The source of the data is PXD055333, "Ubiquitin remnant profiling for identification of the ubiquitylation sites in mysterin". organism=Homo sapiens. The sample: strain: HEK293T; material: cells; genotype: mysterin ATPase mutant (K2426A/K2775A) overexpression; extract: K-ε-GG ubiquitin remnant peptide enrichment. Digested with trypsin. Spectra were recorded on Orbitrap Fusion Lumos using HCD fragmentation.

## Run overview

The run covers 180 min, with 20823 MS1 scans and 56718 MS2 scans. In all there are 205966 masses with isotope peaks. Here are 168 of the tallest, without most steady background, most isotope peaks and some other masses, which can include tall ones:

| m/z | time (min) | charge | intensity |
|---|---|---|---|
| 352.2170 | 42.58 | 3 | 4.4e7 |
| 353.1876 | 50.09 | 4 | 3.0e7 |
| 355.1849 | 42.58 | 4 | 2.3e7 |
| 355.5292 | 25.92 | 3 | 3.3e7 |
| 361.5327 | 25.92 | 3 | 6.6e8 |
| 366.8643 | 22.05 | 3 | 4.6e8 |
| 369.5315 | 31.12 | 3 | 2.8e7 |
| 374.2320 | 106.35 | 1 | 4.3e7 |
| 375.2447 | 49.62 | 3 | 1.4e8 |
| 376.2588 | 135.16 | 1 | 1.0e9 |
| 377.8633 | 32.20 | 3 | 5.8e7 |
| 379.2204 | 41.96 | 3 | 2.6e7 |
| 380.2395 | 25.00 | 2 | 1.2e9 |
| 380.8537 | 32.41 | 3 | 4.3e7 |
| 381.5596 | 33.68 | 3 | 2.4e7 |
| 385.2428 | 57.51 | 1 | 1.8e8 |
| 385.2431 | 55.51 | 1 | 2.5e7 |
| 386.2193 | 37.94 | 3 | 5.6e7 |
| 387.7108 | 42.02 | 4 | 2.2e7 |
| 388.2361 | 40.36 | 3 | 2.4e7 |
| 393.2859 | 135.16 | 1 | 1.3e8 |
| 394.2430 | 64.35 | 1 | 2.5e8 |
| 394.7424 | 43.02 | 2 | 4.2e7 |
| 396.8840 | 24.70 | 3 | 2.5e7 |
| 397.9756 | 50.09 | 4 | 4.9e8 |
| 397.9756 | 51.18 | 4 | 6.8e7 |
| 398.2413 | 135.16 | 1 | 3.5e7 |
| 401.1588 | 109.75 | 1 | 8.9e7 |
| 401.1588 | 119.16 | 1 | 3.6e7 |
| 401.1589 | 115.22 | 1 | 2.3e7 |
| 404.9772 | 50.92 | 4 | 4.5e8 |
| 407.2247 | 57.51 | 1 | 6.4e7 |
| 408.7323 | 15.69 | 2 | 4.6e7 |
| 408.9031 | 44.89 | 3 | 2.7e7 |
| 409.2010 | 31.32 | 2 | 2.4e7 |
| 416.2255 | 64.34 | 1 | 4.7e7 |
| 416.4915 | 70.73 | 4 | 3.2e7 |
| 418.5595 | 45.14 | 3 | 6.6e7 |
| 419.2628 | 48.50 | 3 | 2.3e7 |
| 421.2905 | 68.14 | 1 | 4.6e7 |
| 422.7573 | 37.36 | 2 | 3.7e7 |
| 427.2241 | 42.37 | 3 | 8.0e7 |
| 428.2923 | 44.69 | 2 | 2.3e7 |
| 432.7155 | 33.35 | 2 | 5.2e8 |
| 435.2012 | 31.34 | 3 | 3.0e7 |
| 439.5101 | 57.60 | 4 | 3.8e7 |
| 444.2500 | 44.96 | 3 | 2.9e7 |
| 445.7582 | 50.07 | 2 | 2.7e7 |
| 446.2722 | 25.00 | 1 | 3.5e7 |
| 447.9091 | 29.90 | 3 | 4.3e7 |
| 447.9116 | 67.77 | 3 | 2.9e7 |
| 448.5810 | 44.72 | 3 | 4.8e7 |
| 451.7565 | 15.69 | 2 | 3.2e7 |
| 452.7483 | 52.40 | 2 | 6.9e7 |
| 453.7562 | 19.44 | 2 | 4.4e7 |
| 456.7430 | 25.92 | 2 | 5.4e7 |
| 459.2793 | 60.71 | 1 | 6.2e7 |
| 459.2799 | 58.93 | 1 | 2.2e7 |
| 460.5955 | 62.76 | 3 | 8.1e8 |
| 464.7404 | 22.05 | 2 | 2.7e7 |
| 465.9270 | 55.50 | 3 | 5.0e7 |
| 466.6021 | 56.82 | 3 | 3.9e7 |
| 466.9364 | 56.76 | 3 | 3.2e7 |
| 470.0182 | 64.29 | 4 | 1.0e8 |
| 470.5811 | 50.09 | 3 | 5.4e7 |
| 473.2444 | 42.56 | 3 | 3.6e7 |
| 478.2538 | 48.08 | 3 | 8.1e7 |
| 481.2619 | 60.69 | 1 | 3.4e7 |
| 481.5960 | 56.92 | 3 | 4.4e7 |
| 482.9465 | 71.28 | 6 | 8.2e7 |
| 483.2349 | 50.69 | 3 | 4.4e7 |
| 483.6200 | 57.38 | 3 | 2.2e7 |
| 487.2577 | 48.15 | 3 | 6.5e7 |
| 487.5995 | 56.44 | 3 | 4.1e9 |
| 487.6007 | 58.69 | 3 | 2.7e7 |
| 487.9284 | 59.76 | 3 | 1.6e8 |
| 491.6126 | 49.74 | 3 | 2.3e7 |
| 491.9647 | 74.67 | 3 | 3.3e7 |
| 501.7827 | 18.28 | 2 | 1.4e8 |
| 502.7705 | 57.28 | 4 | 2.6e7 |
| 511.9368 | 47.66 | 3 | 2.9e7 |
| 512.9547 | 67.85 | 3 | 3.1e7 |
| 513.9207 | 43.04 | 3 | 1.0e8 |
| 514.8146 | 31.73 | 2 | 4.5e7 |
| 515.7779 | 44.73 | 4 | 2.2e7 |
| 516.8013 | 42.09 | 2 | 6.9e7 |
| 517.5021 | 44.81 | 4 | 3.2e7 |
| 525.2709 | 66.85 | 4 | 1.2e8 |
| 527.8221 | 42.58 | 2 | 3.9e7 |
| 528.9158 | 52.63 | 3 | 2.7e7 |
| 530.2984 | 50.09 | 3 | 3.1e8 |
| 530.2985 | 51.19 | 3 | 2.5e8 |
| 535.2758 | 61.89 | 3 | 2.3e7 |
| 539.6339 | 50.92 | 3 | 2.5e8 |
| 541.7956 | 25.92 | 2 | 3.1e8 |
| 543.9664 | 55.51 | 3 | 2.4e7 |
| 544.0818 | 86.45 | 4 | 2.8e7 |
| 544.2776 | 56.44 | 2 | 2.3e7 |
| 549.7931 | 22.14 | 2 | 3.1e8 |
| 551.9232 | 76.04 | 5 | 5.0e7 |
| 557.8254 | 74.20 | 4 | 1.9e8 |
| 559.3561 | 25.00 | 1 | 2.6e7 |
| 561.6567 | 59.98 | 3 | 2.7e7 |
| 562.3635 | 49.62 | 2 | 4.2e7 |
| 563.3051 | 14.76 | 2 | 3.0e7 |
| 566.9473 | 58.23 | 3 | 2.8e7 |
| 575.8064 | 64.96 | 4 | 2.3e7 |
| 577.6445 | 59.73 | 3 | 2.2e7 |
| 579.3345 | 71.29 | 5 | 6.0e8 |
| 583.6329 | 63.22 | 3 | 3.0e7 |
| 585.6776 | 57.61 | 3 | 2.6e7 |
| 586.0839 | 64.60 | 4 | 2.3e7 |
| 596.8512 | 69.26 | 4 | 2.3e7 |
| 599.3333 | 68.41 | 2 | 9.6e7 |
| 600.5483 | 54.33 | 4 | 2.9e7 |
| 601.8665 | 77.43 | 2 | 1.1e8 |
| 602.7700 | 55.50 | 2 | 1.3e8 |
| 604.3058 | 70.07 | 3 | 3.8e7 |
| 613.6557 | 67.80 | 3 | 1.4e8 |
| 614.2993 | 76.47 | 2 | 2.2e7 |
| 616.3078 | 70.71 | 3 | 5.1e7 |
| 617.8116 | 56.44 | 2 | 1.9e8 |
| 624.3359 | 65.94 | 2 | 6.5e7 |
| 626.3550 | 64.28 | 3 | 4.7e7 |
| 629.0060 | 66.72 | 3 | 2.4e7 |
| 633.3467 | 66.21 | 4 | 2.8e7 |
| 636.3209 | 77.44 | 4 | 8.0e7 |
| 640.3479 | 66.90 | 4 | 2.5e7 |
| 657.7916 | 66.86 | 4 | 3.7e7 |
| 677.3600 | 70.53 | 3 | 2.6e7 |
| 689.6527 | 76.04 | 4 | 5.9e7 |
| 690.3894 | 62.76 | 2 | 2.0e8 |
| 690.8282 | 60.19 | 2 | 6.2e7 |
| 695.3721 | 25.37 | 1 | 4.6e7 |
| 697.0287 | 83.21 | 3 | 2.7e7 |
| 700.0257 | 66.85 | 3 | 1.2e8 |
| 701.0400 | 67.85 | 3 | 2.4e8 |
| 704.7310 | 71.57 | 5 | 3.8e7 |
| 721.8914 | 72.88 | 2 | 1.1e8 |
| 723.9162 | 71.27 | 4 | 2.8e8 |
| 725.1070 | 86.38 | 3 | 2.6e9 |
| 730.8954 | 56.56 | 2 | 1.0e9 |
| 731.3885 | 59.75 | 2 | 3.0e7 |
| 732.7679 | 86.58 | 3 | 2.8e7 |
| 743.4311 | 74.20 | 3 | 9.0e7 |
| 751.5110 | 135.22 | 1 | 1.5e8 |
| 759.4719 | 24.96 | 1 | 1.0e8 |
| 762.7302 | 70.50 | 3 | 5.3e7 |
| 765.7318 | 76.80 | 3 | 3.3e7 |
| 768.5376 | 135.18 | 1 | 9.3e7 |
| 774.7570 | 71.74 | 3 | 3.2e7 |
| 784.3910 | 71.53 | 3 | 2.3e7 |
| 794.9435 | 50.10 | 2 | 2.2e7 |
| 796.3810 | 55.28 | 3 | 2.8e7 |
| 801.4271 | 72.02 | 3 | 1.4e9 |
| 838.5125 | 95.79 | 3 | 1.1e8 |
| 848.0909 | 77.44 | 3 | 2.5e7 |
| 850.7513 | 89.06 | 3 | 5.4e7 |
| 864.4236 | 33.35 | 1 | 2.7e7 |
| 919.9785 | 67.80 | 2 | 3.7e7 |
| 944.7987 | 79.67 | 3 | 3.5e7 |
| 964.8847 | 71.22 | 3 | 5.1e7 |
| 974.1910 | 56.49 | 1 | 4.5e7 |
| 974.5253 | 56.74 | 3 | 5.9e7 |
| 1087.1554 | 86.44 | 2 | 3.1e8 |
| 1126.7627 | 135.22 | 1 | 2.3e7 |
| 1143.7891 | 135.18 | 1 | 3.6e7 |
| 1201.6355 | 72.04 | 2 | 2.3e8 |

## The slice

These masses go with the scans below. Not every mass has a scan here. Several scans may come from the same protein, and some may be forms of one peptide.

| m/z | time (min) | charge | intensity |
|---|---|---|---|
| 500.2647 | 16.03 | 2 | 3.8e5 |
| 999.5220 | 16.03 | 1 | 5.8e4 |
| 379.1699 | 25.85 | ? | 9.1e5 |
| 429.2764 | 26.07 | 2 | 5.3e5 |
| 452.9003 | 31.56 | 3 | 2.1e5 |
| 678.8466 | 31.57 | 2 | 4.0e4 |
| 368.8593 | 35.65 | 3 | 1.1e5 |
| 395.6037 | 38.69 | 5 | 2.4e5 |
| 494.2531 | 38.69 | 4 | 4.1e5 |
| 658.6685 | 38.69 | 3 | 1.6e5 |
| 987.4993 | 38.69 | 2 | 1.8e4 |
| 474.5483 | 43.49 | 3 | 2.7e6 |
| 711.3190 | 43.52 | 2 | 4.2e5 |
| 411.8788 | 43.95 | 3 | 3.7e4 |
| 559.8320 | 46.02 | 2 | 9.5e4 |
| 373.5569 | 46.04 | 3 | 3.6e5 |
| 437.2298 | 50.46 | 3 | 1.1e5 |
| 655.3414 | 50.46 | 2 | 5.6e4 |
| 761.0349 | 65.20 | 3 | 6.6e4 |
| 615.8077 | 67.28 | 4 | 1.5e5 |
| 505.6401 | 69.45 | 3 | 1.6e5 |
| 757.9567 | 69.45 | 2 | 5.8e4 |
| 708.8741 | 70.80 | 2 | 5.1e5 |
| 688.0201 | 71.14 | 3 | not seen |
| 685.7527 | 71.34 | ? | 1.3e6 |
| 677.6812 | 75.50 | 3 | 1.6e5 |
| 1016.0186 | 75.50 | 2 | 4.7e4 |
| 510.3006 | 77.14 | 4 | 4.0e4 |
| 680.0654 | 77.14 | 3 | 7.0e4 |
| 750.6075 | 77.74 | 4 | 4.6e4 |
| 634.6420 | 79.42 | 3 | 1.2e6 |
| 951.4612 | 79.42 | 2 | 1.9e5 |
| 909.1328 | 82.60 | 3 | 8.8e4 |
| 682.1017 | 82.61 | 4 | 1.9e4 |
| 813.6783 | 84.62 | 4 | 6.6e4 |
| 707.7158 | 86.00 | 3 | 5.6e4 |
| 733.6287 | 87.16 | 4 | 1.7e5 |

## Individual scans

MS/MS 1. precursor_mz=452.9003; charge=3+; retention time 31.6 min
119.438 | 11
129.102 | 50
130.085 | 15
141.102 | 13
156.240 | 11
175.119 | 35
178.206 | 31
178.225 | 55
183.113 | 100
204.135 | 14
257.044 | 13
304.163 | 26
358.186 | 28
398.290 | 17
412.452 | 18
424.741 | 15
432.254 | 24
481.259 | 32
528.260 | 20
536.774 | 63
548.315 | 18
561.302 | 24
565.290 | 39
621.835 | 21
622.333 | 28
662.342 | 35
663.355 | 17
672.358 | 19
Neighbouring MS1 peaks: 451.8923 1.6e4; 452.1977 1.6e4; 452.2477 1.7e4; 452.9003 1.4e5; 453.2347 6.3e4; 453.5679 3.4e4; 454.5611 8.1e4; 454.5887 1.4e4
Identified fragments:
175.119	y1
304.163	y2
432.254	y3
561.302	y4
662.342	y5
565.290	y8-NH3++
183.113	a2
Candidate: [-17.0265]-QVQNK[+114.0429]TEKER
Probability: 0.99
Other possibilities: none close

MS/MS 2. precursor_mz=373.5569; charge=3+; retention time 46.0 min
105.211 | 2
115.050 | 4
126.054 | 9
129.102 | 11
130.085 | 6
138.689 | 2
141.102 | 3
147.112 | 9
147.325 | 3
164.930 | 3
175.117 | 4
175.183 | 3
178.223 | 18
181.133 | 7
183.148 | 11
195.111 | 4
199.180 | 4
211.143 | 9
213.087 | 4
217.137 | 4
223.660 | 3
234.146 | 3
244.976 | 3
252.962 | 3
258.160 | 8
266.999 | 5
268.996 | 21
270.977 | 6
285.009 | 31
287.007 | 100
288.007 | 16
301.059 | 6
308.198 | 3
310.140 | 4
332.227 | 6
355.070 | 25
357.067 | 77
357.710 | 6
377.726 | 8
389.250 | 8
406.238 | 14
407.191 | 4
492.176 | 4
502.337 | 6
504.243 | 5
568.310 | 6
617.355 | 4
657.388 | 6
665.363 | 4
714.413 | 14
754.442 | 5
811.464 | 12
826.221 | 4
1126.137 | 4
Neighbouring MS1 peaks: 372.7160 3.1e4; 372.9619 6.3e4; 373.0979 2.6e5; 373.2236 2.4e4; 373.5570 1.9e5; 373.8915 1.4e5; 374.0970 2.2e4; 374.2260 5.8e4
Identified fragments:
147.112	y1
389.250	y2
502.337	y3
617.355	y4
714.413	y5
357.710	y5++
811.464	y6
406.238	y6++
211.143	b2
308.198	b3
129.102	y1-H2O
130.085	y1-NH3
183.148	a2
Candidate: LPPPPDIK[+114.0429]K
Probability: 0.99
Other possibilities: none close

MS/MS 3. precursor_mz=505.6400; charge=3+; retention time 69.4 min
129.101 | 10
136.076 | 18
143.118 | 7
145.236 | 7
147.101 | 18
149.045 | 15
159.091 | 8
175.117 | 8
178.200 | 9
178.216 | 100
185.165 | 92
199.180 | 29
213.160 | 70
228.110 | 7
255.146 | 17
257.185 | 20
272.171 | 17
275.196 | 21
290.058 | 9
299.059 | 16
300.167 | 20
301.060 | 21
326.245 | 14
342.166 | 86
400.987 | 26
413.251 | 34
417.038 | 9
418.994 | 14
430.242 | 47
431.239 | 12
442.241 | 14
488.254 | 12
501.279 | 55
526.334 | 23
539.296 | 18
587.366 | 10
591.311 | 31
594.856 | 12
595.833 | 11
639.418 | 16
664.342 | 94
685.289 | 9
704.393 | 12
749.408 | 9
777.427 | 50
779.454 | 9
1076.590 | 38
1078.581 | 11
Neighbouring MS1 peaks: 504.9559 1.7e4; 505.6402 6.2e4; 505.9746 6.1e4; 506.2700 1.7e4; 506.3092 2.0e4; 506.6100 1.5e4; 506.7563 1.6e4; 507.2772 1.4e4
Identified fragments:
175.117	y1
272.171	y2
430.242	y4
501.279	y5
664.342	y6
777.427	y7
1076.590	y9
213.160	b2
326.245	b3
255.146	y2-NH3
185.165	a2
300.167	int GK[+114.0429]
413.251	int LGK[+114.0429]
526.334	int LLGK[+114.0429]
136.076	imm Y
Candidate: IVLLGK[+114.0429]IYAGTPR
Probability: 0.99
Other possibilities: none close

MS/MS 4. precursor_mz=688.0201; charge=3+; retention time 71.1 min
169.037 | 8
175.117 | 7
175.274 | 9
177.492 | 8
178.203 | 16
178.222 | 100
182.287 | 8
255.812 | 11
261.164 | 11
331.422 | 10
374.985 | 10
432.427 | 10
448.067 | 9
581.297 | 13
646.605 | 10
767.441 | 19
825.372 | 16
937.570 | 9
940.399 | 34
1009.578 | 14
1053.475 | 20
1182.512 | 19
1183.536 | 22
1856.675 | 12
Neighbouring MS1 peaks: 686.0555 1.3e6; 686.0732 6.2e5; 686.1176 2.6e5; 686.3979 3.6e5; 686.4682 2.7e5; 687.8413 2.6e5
Identified fragments:
175.117	y1
581.297	y5
825.372	y7
940.399	y8
1053.475	y9
1182.512	y10
767.441	b7
1009.578	b9
Candidate: K[+114.0429]VPGVTAIELDEDTGTFR
Probability: 0.90
Other possibilities: none close

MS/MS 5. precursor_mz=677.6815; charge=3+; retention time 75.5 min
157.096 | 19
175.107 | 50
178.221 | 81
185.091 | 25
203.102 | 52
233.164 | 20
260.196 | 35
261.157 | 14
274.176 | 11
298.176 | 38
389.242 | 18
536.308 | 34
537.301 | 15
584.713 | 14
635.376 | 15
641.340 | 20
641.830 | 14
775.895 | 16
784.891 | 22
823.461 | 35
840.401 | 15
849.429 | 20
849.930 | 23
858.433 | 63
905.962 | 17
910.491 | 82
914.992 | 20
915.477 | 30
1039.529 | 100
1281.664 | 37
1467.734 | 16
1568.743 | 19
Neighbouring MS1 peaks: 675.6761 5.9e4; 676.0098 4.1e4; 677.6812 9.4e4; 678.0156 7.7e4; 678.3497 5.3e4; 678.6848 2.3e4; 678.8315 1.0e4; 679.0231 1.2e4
Identified fragments:
260.196	y2
389.242	y3
536.308	y4
635.376	y5
823.461	y7
910.491	y8
1039.529	y9
1281.664	y10
641.340	y10++
1467.734	y12
784.891	y13++
858.433	y14++
203.102	b2
775.895	y13-H2O++
849.429	y14-H2O++
905.962	y15-H2O++
185.091	b2-H2O
298.176	b3-H2O
175.107	a2
849.930	y14-H2O++ M+1
Candidate: TTIFTDAK[+114.0429]ESSTVFELK
Probability: 0.99
Other possibilities: none close

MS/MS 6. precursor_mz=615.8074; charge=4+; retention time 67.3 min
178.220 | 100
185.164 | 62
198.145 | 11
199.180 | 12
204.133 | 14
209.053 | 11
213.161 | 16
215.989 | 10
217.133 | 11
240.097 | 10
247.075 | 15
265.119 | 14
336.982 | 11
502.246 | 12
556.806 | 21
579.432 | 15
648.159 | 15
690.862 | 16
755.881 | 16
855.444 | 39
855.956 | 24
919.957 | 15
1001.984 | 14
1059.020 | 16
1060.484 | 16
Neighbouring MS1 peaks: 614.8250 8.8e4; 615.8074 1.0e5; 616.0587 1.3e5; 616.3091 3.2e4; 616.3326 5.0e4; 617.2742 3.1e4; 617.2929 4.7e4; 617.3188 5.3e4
Identified fragments:
204.133	y2
690.862	y12++
855.444	y15++
919.957	y16++
1059.020	y18++
213.161	b2
185.164	a2
Candidate: VIMDYESLEK[+114.0429]ANHEEVLAAGK
Probability: 0.85
Other possibilities: VIMDYESLEKANHEEVLAAGK[+114.0429] (0.05)
These differ only in where the modification sits.

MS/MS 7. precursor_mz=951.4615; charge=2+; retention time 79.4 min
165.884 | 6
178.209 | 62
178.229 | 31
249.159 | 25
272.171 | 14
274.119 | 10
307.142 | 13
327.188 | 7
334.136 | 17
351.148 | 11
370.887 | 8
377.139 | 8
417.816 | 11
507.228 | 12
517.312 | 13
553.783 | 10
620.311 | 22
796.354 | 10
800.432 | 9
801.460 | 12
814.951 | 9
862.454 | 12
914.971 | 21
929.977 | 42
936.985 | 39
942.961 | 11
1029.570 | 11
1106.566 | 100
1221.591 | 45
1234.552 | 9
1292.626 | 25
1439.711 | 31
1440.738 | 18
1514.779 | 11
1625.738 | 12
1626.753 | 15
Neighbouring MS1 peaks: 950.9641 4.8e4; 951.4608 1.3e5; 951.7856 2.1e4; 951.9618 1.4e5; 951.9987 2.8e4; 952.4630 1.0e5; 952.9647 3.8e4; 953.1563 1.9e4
Identified fragments:
307.142	y2
507.228	y4
620.311	y5
862.454	y6
1106.566	y8
553.783	y8++
1221.591	y9
1292.626	y10
1439.711	y11
1625.738	y13
796.354	b7
249.159	a2
942.961	prec-NH3++
800.432	int PFK[+114.0429]LAE
1626.753	y13 M+1
Candidate: LYGEFADPFK[+114.0429]LAEC[+57.0215]K
Probability: 0.99
Other possibilities: none close

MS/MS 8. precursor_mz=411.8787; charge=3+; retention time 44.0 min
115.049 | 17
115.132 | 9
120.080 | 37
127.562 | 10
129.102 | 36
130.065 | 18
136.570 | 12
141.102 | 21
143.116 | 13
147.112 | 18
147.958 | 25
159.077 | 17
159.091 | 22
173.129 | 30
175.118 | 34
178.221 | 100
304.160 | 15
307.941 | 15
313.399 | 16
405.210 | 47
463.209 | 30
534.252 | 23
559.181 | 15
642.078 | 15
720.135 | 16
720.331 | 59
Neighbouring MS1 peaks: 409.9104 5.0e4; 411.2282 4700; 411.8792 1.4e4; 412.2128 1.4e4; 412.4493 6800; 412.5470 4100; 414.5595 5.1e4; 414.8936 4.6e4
Identified fragments:
175.118	y1
304.160	y2
405.210	y3
534.252	y4
720.331	y5
159.077	b2
159.091	imm W
Candidate: ASLK[+114.0429]WETER
Probability: 0.99
Other possibilities: none close

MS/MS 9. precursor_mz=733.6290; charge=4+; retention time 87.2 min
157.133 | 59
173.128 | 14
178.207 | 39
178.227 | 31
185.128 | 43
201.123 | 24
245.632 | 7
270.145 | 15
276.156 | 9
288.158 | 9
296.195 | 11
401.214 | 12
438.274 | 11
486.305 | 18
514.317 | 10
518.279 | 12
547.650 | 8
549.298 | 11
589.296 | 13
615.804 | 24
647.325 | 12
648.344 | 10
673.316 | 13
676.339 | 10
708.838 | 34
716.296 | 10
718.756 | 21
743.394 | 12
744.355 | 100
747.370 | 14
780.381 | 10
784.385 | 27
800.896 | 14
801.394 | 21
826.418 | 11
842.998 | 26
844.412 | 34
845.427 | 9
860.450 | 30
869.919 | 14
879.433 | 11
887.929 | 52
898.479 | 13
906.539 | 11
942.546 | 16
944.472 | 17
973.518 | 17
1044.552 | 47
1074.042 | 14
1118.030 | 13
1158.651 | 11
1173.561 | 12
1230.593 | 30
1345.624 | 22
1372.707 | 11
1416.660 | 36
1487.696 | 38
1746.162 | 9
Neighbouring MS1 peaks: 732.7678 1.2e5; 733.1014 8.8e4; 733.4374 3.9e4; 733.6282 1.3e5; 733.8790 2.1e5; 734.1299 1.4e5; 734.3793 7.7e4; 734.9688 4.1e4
Identified fragments:
276.156	y2
518.279	y4
647.325	y5
784.385	y6
1173.561	y9
1230.593	y10
615.804	y10++
1345.624	y11
673.316	y11++
1416.660	y12
708.838	y12++
1487.696	y13
744.355	y13++
800.896	y14++
844.412	y15++
887.929	y16++
1074.042	y20++
185.128	b2
973.518	b9
1044.552	b10
944.472	b19++
438.274	b5-H2O
157.133	a2
173.128	int LS-CO
201.123	int LS
401.214	int SAK[+114.0429]
801.394	y14++ M+1
Candidate: AILSAK[+114.0429]SSTAISSIAADGEFLHELEEK
Probability: 0.99
Other possibilities: none close

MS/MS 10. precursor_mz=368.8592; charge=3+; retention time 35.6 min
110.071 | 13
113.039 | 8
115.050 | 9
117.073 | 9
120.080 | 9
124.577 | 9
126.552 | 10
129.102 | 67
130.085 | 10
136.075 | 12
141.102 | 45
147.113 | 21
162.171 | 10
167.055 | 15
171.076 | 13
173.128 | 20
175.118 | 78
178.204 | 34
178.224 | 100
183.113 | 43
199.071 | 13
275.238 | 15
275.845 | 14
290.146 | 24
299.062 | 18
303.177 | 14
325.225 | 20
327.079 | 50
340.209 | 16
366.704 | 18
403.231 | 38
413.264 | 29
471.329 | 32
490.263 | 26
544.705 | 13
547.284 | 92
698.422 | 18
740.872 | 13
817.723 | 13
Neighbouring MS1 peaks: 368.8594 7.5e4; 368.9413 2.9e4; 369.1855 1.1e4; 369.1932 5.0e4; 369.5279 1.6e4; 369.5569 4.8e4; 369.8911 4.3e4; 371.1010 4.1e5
Identified fragments: none
Candidate: no reliable match

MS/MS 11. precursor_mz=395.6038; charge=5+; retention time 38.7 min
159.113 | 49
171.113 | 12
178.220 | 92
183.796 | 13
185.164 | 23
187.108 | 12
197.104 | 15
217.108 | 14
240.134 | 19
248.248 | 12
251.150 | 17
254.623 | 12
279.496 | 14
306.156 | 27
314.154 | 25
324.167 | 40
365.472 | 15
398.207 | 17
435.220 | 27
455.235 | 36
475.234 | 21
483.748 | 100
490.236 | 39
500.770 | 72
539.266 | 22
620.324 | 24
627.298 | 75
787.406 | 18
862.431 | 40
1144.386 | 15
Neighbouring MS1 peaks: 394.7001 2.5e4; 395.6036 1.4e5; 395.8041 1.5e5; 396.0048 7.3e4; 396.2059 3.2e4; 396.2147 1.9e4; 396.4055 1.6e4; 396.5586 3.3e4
Identified fragments:
490.236	y4
627.298	y5
314.154	y5++
435.220	y6++
483.748	y7++
171.113	b2
475.234	y7-NH3++
539.266	y8-H2O++
240.134	b3-H2O
862.431	b9-NH3
159.113	int SV-CO
187.108	int SV
251.150	int HI
306.156	int SVH-H2O
324.167	int SVH
Candidate: GISVHISNAEPK[+114.0429]HNSNR
Probability: 0.90
Other possibilities: none close

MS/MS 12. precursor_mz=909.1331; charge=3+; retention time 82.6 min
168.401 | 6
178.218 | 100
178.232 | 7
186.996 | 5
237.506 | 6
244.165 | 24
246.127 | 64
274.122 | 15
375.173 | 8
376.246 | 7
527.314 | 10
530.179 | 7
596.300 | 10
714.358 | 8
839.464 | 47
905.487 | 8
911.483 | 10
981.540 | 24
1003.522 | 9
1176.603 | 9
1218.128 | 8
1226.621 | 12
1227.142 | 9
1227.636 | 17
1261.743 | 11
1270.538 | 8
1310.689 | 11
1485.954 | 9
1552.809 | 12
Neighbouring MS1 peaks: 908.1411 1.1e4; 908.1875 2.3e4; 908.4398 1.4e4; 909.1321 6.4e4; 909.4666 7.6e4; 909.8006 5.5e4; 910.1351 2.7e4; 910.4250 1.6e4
Identified fragments:
244.165	y2
527.314	y5
839.464	y8
981.540	y10
1310.689	y12
1552.809	y14
1226.621	y22++
274.122	b2
375.173	b3
1218.128	y22-NH3++
246.127	a2
596.300	int PQSPSV
Candidate: C[+57.0215]ITDTLQELVNQSK[+114.0429]AAPQSPSVPK
Probability: 0.90
Other possibilities: none close

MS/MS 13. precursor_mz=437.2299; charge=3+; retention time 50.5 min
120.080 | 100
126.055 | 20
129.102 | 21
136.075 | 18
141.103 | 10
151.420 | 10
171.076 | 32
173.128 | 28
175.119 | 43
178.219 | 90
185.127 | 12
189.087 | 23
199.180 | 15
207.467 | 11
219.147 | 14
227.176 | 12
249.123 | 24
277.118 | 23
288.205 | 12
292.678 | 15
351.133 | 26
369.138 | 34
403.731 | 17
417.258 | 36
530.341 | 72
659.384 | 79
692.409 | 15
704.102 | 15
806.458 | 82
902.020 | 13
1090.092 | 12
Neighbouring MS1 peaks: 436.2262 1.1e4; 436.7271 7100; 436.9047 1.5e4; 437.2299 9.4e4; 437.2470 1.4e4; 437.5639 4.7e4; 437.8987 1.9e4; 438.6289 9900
Identified fragments:
175.119	y1
417.258	y2
530.341	y3
659.384	y4
806.458	y5
403.731	y5++
189.087	a2
249.123	int FE-CO
277.118	int FE
120.080	imm F
Candidate: ESSTVFELK[+114.0429]R
Probability: 0.99
Other possibilities: none close

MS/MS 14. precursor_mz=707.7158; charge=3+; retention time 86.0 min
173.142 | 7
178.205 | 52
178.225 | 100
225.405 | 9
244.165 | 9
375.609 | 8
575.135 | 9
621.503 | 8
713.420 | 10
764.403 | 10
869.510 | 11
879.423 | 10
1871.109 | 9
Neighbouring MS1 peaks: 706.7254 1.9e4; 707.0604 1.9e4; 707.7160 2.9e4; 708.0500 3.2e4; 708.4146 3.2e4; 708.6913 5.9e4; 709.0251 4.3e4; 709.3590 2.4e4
Identified fragments:
764.403	y6
879.423	y7
Candidate: K[+114.0429]LQFLELQKDLVDDFR
Probability: 0.45
Other possibilities: KLQFLELQK[+114.0429]DLVDDFR (0.15)
These differ only in where the modification sits.

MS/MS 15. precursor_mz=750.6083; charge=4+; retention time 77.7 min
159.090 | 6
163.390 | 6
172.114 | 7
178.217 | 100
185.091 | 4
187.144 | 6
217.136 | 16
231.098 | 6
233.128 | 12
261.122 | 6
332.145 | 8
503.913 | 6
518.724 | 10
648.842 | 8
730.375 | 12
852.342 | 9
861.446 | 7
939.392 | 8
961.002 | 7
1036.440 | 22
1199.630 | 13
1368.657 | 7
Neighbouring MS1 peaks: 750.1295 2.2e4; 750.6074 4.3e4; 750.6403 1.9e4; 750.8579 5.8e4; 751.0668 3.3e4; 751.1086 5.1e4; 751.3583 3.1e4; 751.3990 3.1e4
Identified fragments:
852.342	y7
939.392	y8
1036.440	y9
518.724	y9++
217.136	a2
332.145	int TET
Candidate: MIPYPLEK[+114.0429]GHLFYPYPSC[+57.0215]TETADR
Probability: 0.60
Other possibilities: none close

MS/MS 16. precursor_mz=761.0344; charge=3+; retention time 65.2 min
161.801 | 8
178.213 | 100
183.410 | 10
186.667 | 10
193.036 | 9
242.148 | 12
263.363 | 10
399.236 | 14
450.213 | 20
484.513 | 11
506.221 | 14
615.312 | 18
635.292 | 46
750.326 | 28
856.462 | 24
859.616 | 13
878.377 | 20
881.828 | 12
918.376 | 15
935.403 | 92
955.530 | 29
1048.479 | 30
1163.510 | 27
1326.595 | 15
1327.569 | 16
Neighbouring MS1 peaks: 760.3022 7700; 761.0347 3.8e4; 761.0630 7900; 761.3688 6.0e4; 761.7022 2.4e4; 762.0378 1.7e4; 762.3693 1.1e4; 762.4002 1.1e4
Identified fragments:
450.213	y4
635.292	y6
750.326	y7
878.377	y8
935.403	y9
1048.479	y10
1163.510	y11
1326.595	y12
615.312	b5
856.462	b7
955.530	b8
918.376	y9-NH3
399.236	int K[+114.0429]GV
Candidate: SEK[+114.0429]GVIQVYDLGQDGQGMSR
Probability: 0.99
Other possibilities: none close

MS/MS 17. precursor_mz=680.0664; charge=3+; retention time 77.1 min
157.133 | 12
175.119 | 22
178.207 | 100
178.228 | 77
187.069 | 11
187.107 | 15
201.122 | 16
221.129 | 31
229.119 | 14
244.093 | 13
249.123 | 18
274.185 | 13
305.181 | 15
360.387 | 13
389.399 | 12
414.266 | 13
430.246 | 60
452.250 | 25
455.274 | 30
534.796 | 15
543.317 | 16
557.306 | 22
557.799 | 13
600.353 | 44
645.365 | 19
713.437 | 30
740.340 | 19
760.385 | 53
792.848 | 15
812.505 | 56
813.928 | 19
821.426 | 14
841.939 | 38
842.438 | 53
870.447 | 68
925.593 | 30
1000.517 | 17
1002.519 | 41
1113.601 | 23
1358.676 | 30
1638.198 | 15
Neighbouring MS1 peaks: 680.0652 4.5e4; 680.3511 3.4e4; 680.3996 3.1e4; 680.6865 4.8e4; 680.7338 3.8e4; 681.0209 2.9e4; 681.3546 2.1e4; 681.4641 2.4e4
Identified fragments:
430.246	y3
600.353	y5
713.437	y6
812.505	y7
925.593	y8
455.274	b4
1000.517	b8
1113.601	b9
557.306	b9++
Candidate: RAVQK[+114.0429]TSDLIVLGLPWK
Probability: 0.90
Other possibilities: none close

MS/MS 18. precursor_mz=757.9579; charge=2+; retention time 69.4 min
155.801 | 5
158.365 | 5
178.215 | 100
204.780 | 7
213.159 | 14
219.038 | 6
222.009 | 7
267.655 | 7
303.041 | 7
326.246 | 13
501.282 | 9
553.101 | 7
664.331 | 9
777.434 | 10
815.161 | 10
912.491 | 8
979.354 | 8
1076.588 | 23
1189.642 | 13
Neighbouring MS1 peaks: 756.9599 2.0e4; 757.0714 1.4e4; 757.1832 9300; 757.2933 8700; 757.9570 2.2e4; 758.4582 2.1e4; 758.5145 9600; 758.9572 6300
Same neutral mass as scan 3, in a different charge state and at about the same time. Shared peaks include scan 3's b2, b3, y5, y6, y7 and y9.
Identified fragments:
501.282	y5
664.331	y6
777.434	y7
1076.588	y9
213.159	b2
326.246	b3
Candidate: IVLLGK[+114.0429]IYAGTPR
Probability: 0.99
Other possibilities: none close

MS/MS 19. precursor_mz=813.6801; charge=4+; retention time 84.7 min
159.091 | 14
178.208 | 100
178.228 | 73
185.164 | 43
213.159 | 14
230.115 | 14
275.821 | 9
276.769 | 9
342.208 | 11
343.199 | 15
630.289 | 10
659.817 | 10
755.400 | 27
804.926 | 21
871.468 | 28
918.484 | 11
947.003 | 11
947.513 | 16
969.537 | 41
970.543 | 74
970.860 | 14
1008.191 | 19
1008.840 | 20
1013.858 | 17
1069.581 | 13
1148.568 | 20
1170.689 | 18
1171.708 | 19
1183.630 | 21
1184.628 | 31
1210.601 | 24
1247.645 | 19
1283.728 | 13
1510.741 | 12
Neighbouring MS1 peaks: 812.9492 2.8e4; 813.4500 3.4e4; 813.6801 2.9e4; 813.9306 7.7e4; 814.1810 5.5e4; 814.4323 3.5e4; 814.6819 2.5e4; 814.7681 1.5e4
Identified fragments:
871.468	y6
1148.568	y8
1247.645	y9
755.400	y11++
804.926	y12++
918.484	y14++
947.003	y15++
1013.858	y26+++
213.159	b2
342.208	b3
185.164	a2
159.091	imm W
947.513	y15++ M+1
Candidate: LVEGILHAPDAGWGNLVYVVNYPKDNK[+114.0429]R
Probability: 0.55
Other possibilities: LVEGILHAPDAGWGNLVYVVNYPK[+114.0429]DNKR (0.35)
These differ only in where the modification sits.

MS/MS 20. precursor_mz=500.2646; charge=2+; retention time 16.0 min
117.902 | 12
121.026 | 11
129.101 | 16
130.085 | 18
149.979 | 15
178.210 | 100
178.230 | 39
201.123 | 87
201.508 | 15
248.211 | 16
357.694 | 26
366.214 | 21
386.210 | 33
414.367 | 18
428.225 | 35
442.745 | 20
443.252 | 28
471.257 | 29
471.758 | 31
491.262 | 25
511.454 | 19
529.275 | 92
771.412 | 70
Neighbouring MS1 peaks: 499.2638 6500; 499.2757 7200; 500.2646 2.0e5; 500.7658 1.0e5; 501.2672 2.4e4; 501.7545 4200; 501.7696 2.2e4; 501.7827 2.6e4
Identified fragments:
428.225	y4
529.275	y5
771.412	y6
386.210	y6++
471.257	b3
129.101	y1-H2O
130.085	y1-NH3
201.123	a2
491.262	prec-H2O++
Candidate: DLK[+114.0429]TGHSK
Probability: 0.99
Other possibilities: none close

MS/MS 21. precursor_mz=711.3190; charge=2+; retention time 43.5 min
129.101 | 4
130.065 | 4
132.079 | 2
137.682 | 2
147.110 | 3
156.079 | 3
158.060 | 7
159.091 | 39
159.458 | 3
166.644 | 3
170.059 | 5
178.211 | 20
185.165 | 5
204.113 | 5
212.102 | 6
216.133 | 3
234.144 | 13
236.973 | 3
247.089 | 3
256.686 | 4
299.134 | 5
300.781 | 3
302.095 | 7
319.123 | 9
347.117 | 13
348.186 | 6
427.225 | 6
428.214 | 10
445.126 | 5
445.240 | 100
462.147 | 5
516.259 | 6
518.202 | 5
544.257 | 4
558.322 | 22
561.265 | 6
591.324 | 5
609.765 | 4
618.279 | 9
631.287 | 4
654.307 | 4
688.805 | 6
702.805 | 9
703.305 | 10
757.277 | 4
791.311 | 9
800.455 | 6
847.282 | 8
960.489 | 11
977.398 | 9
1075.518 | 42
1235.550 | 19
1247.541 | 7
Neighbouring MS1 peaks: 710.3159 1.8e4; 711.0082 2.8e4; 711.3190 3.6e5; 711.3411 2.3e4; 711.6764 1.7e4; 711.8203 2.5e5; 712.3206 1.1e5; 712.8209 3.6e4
Identified fragments:
147.110	y1
234.144	y2
348.186	y3
445.240	y4
558.322	y5
800.455	y6
960.489	y7
1075.518	y8
1235.550	y9
618.279	y9++
347.117	b2
462.147	b3
977.398	b6
129.101	y1-H2O
216.133	y2-H2O
427.225	y4-H2O
428.214	y4-NH3
609.765	y9-NH3++
847.282	b5-NH3
319.123	a2
702.805	prec-NH3++
212.102	int PN
299.134	int PNS
516.259	int C[+57.0215]K[+114.0429]L
518.202	int DC[+57.0215]K[+114.0429]
631.287	int DC[+57.0215]K[+114.0429]L
159.091	imm W
703.305	prec-NH3++ M+1
Candidate: WC[+57.0215]DC[+57.0215]K[+114.0429]LPNSK
Probability: 0.99
Other possibilities: none close

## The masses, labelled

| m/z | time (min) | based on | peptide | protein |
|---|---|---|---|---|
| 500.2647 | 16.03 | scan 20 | DLK[+114.0429]TGHSK | TARDBP |
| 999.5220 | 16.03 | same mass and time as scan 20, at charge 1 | DLK[+114.0429]TGHSK | TARDBP |
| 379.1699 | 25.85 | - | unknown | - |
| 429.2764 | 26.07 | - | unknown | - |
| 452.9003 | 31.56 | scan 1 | [-17.0265]-QVQNK[+114.0429]TEKER | NUP155 |
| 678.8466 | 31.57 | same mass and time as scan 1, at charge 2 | [-17.0265]-QVQNK[+114.0429]TEKER | NUP155 |
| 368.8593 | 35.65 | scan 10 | unknown | - |
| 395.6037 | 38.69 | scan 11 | GISVHISNAEPK[+114.0429]HNSNR | TARDBP |
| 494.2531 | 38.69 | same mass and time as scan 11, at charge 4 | GISVHISNAEPK[+114.0429]HNSNR | TARDBP |
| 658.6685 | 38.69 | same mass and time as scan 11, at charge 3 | GISVHISNAEPK[+114.0429]HNSNR | TARDBP |
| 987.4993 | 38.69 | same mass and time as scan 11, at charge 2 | GISVHISNAEPK[+114.0429]HNSNR | TARDBP |
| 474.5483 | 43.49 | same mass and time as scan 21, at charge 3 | WC[+57.0215]DC[+57.0215]K[+114.0429]LPNSK | TARDBP |
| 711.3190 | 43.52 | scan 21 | WC[+57.0215]DC[+57.0215]K[+114.0429]LPNSK | TARDBP |
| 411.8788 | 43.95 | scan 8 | ASLK[+114.0429]WETER | SNF8 |
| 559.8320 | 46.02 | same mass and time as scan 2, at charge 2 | LPPPPDIK[+114.0429]K | FXR1 |
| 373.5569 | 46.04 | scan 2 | LPPPPDIK[+114.0429]K | FXR1 |
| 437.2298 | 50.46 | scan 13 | ESSTVFELK[+114.0429]R | ELOB |
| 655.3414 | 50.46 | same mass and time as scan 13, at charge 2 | ESSTVFELK[+114.0429]R | ELOB |
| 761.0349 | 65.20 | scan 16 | SEK[+114.0429]GVIQVYDLGQDGQGMSR | NUP155 |
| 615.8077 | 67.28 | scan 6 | VIMDYESLEK[+114.0429]ANHEEVLAAGK (site uncertain) | PNP |
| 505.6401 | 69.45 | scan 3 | IVLLGK[+114.0429]IYAGTPR | NUP155 |
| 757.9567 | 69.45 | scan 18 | IVLLGK[+114.0429]IYAGTPR | NUP155 |
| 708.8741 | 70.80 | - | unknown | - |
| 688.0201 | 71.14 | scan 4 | K[+114.0429]VPGVTAIELDEDTGTFR | FXR1 |
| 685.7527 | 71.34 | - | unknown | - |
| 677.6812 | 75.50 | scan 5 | TTIFTDAK[+114.0429]ESSTVFELK | ELOB |
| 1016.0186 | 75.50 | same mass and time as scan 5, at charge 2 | TTIFTDAK[+114.0429]ESSTVFELK | ELOB |
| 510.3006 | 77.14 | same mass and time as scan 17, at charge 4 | RAVQK[+114.0429]TSDLIVLGLPWK | TARDBP |
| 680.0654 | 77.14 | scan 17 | RAVQK[+114.0429]TSDLIVLGLPWK | TARDBP |
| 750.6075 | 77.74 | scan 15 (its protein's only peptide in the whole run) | MIPYPLEK[+114.0429]GHLFYPYPSC[+57.0215]TETADR (uncertain) | ST7L, if the peptide is right (rests on one peptide) |
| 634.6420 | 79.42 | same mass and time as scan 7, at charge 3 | LYGEFADPFK[+114.0429]LAEC[+57.0215]K | NUP155 |
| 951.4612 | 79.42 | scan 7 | LYGEFADPFK[+114.0429]LAEC[+57.0215]K | NUP155 |
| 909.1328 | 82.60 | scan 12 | C[+57.0215]ITDTLQELVNQSK[+114.0429]AAPQSPSVPK | NUP155 |
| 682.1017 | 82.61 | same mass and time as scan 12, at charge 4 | C[+57.0215]ITDTLQELVNQSK[+114.0429]AAPQSPSVPK | NUP155 |
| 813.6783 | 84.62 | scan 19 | LVEGILHAPDAGWGNLVYVVNYPKDNK[+114.0429]R (site uncertain) | TARDBP |
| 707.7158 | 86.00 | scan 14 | K[+114.0429]LQFLELQKDLVDDFR (only a guess) | RINT1, if the peptide is right |
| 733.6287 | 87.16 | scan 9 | AILSAK[+114.0429]SSTAISSIAADGEFLHELEEK | NUP155 |

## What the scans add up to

- Scans 1, 3, 7, 9, 12, 16 and 18: 6 peptides of Nuclear pore complex protein Nup155 (NUP155, O75694). These scans cover residues 295-314, 886-895, 974-997, 1121-1147, 1188-1202 and 1248-1260 of its 1391 residues.
- Scans 2 and 4: 2 peptides of RNA-binding protein FXR1 (FXR1, P51114). These scans cover residues 49-57 and 246-263 of its 621 residues.
- Scans 5 and 13: 2 peptides of Elongin-B (ELOB, Q15370). These scans cover residues 12-29 of its 118 residues.
- Scans 11, 17, 19, 20 and 21: 5 peptides of TAR DNA-binding protein 43 (TARDBP, Q13148). These scans cover residues 56-83, 98-114, 138-145, 172-181 and 252-268 of its 414 residues.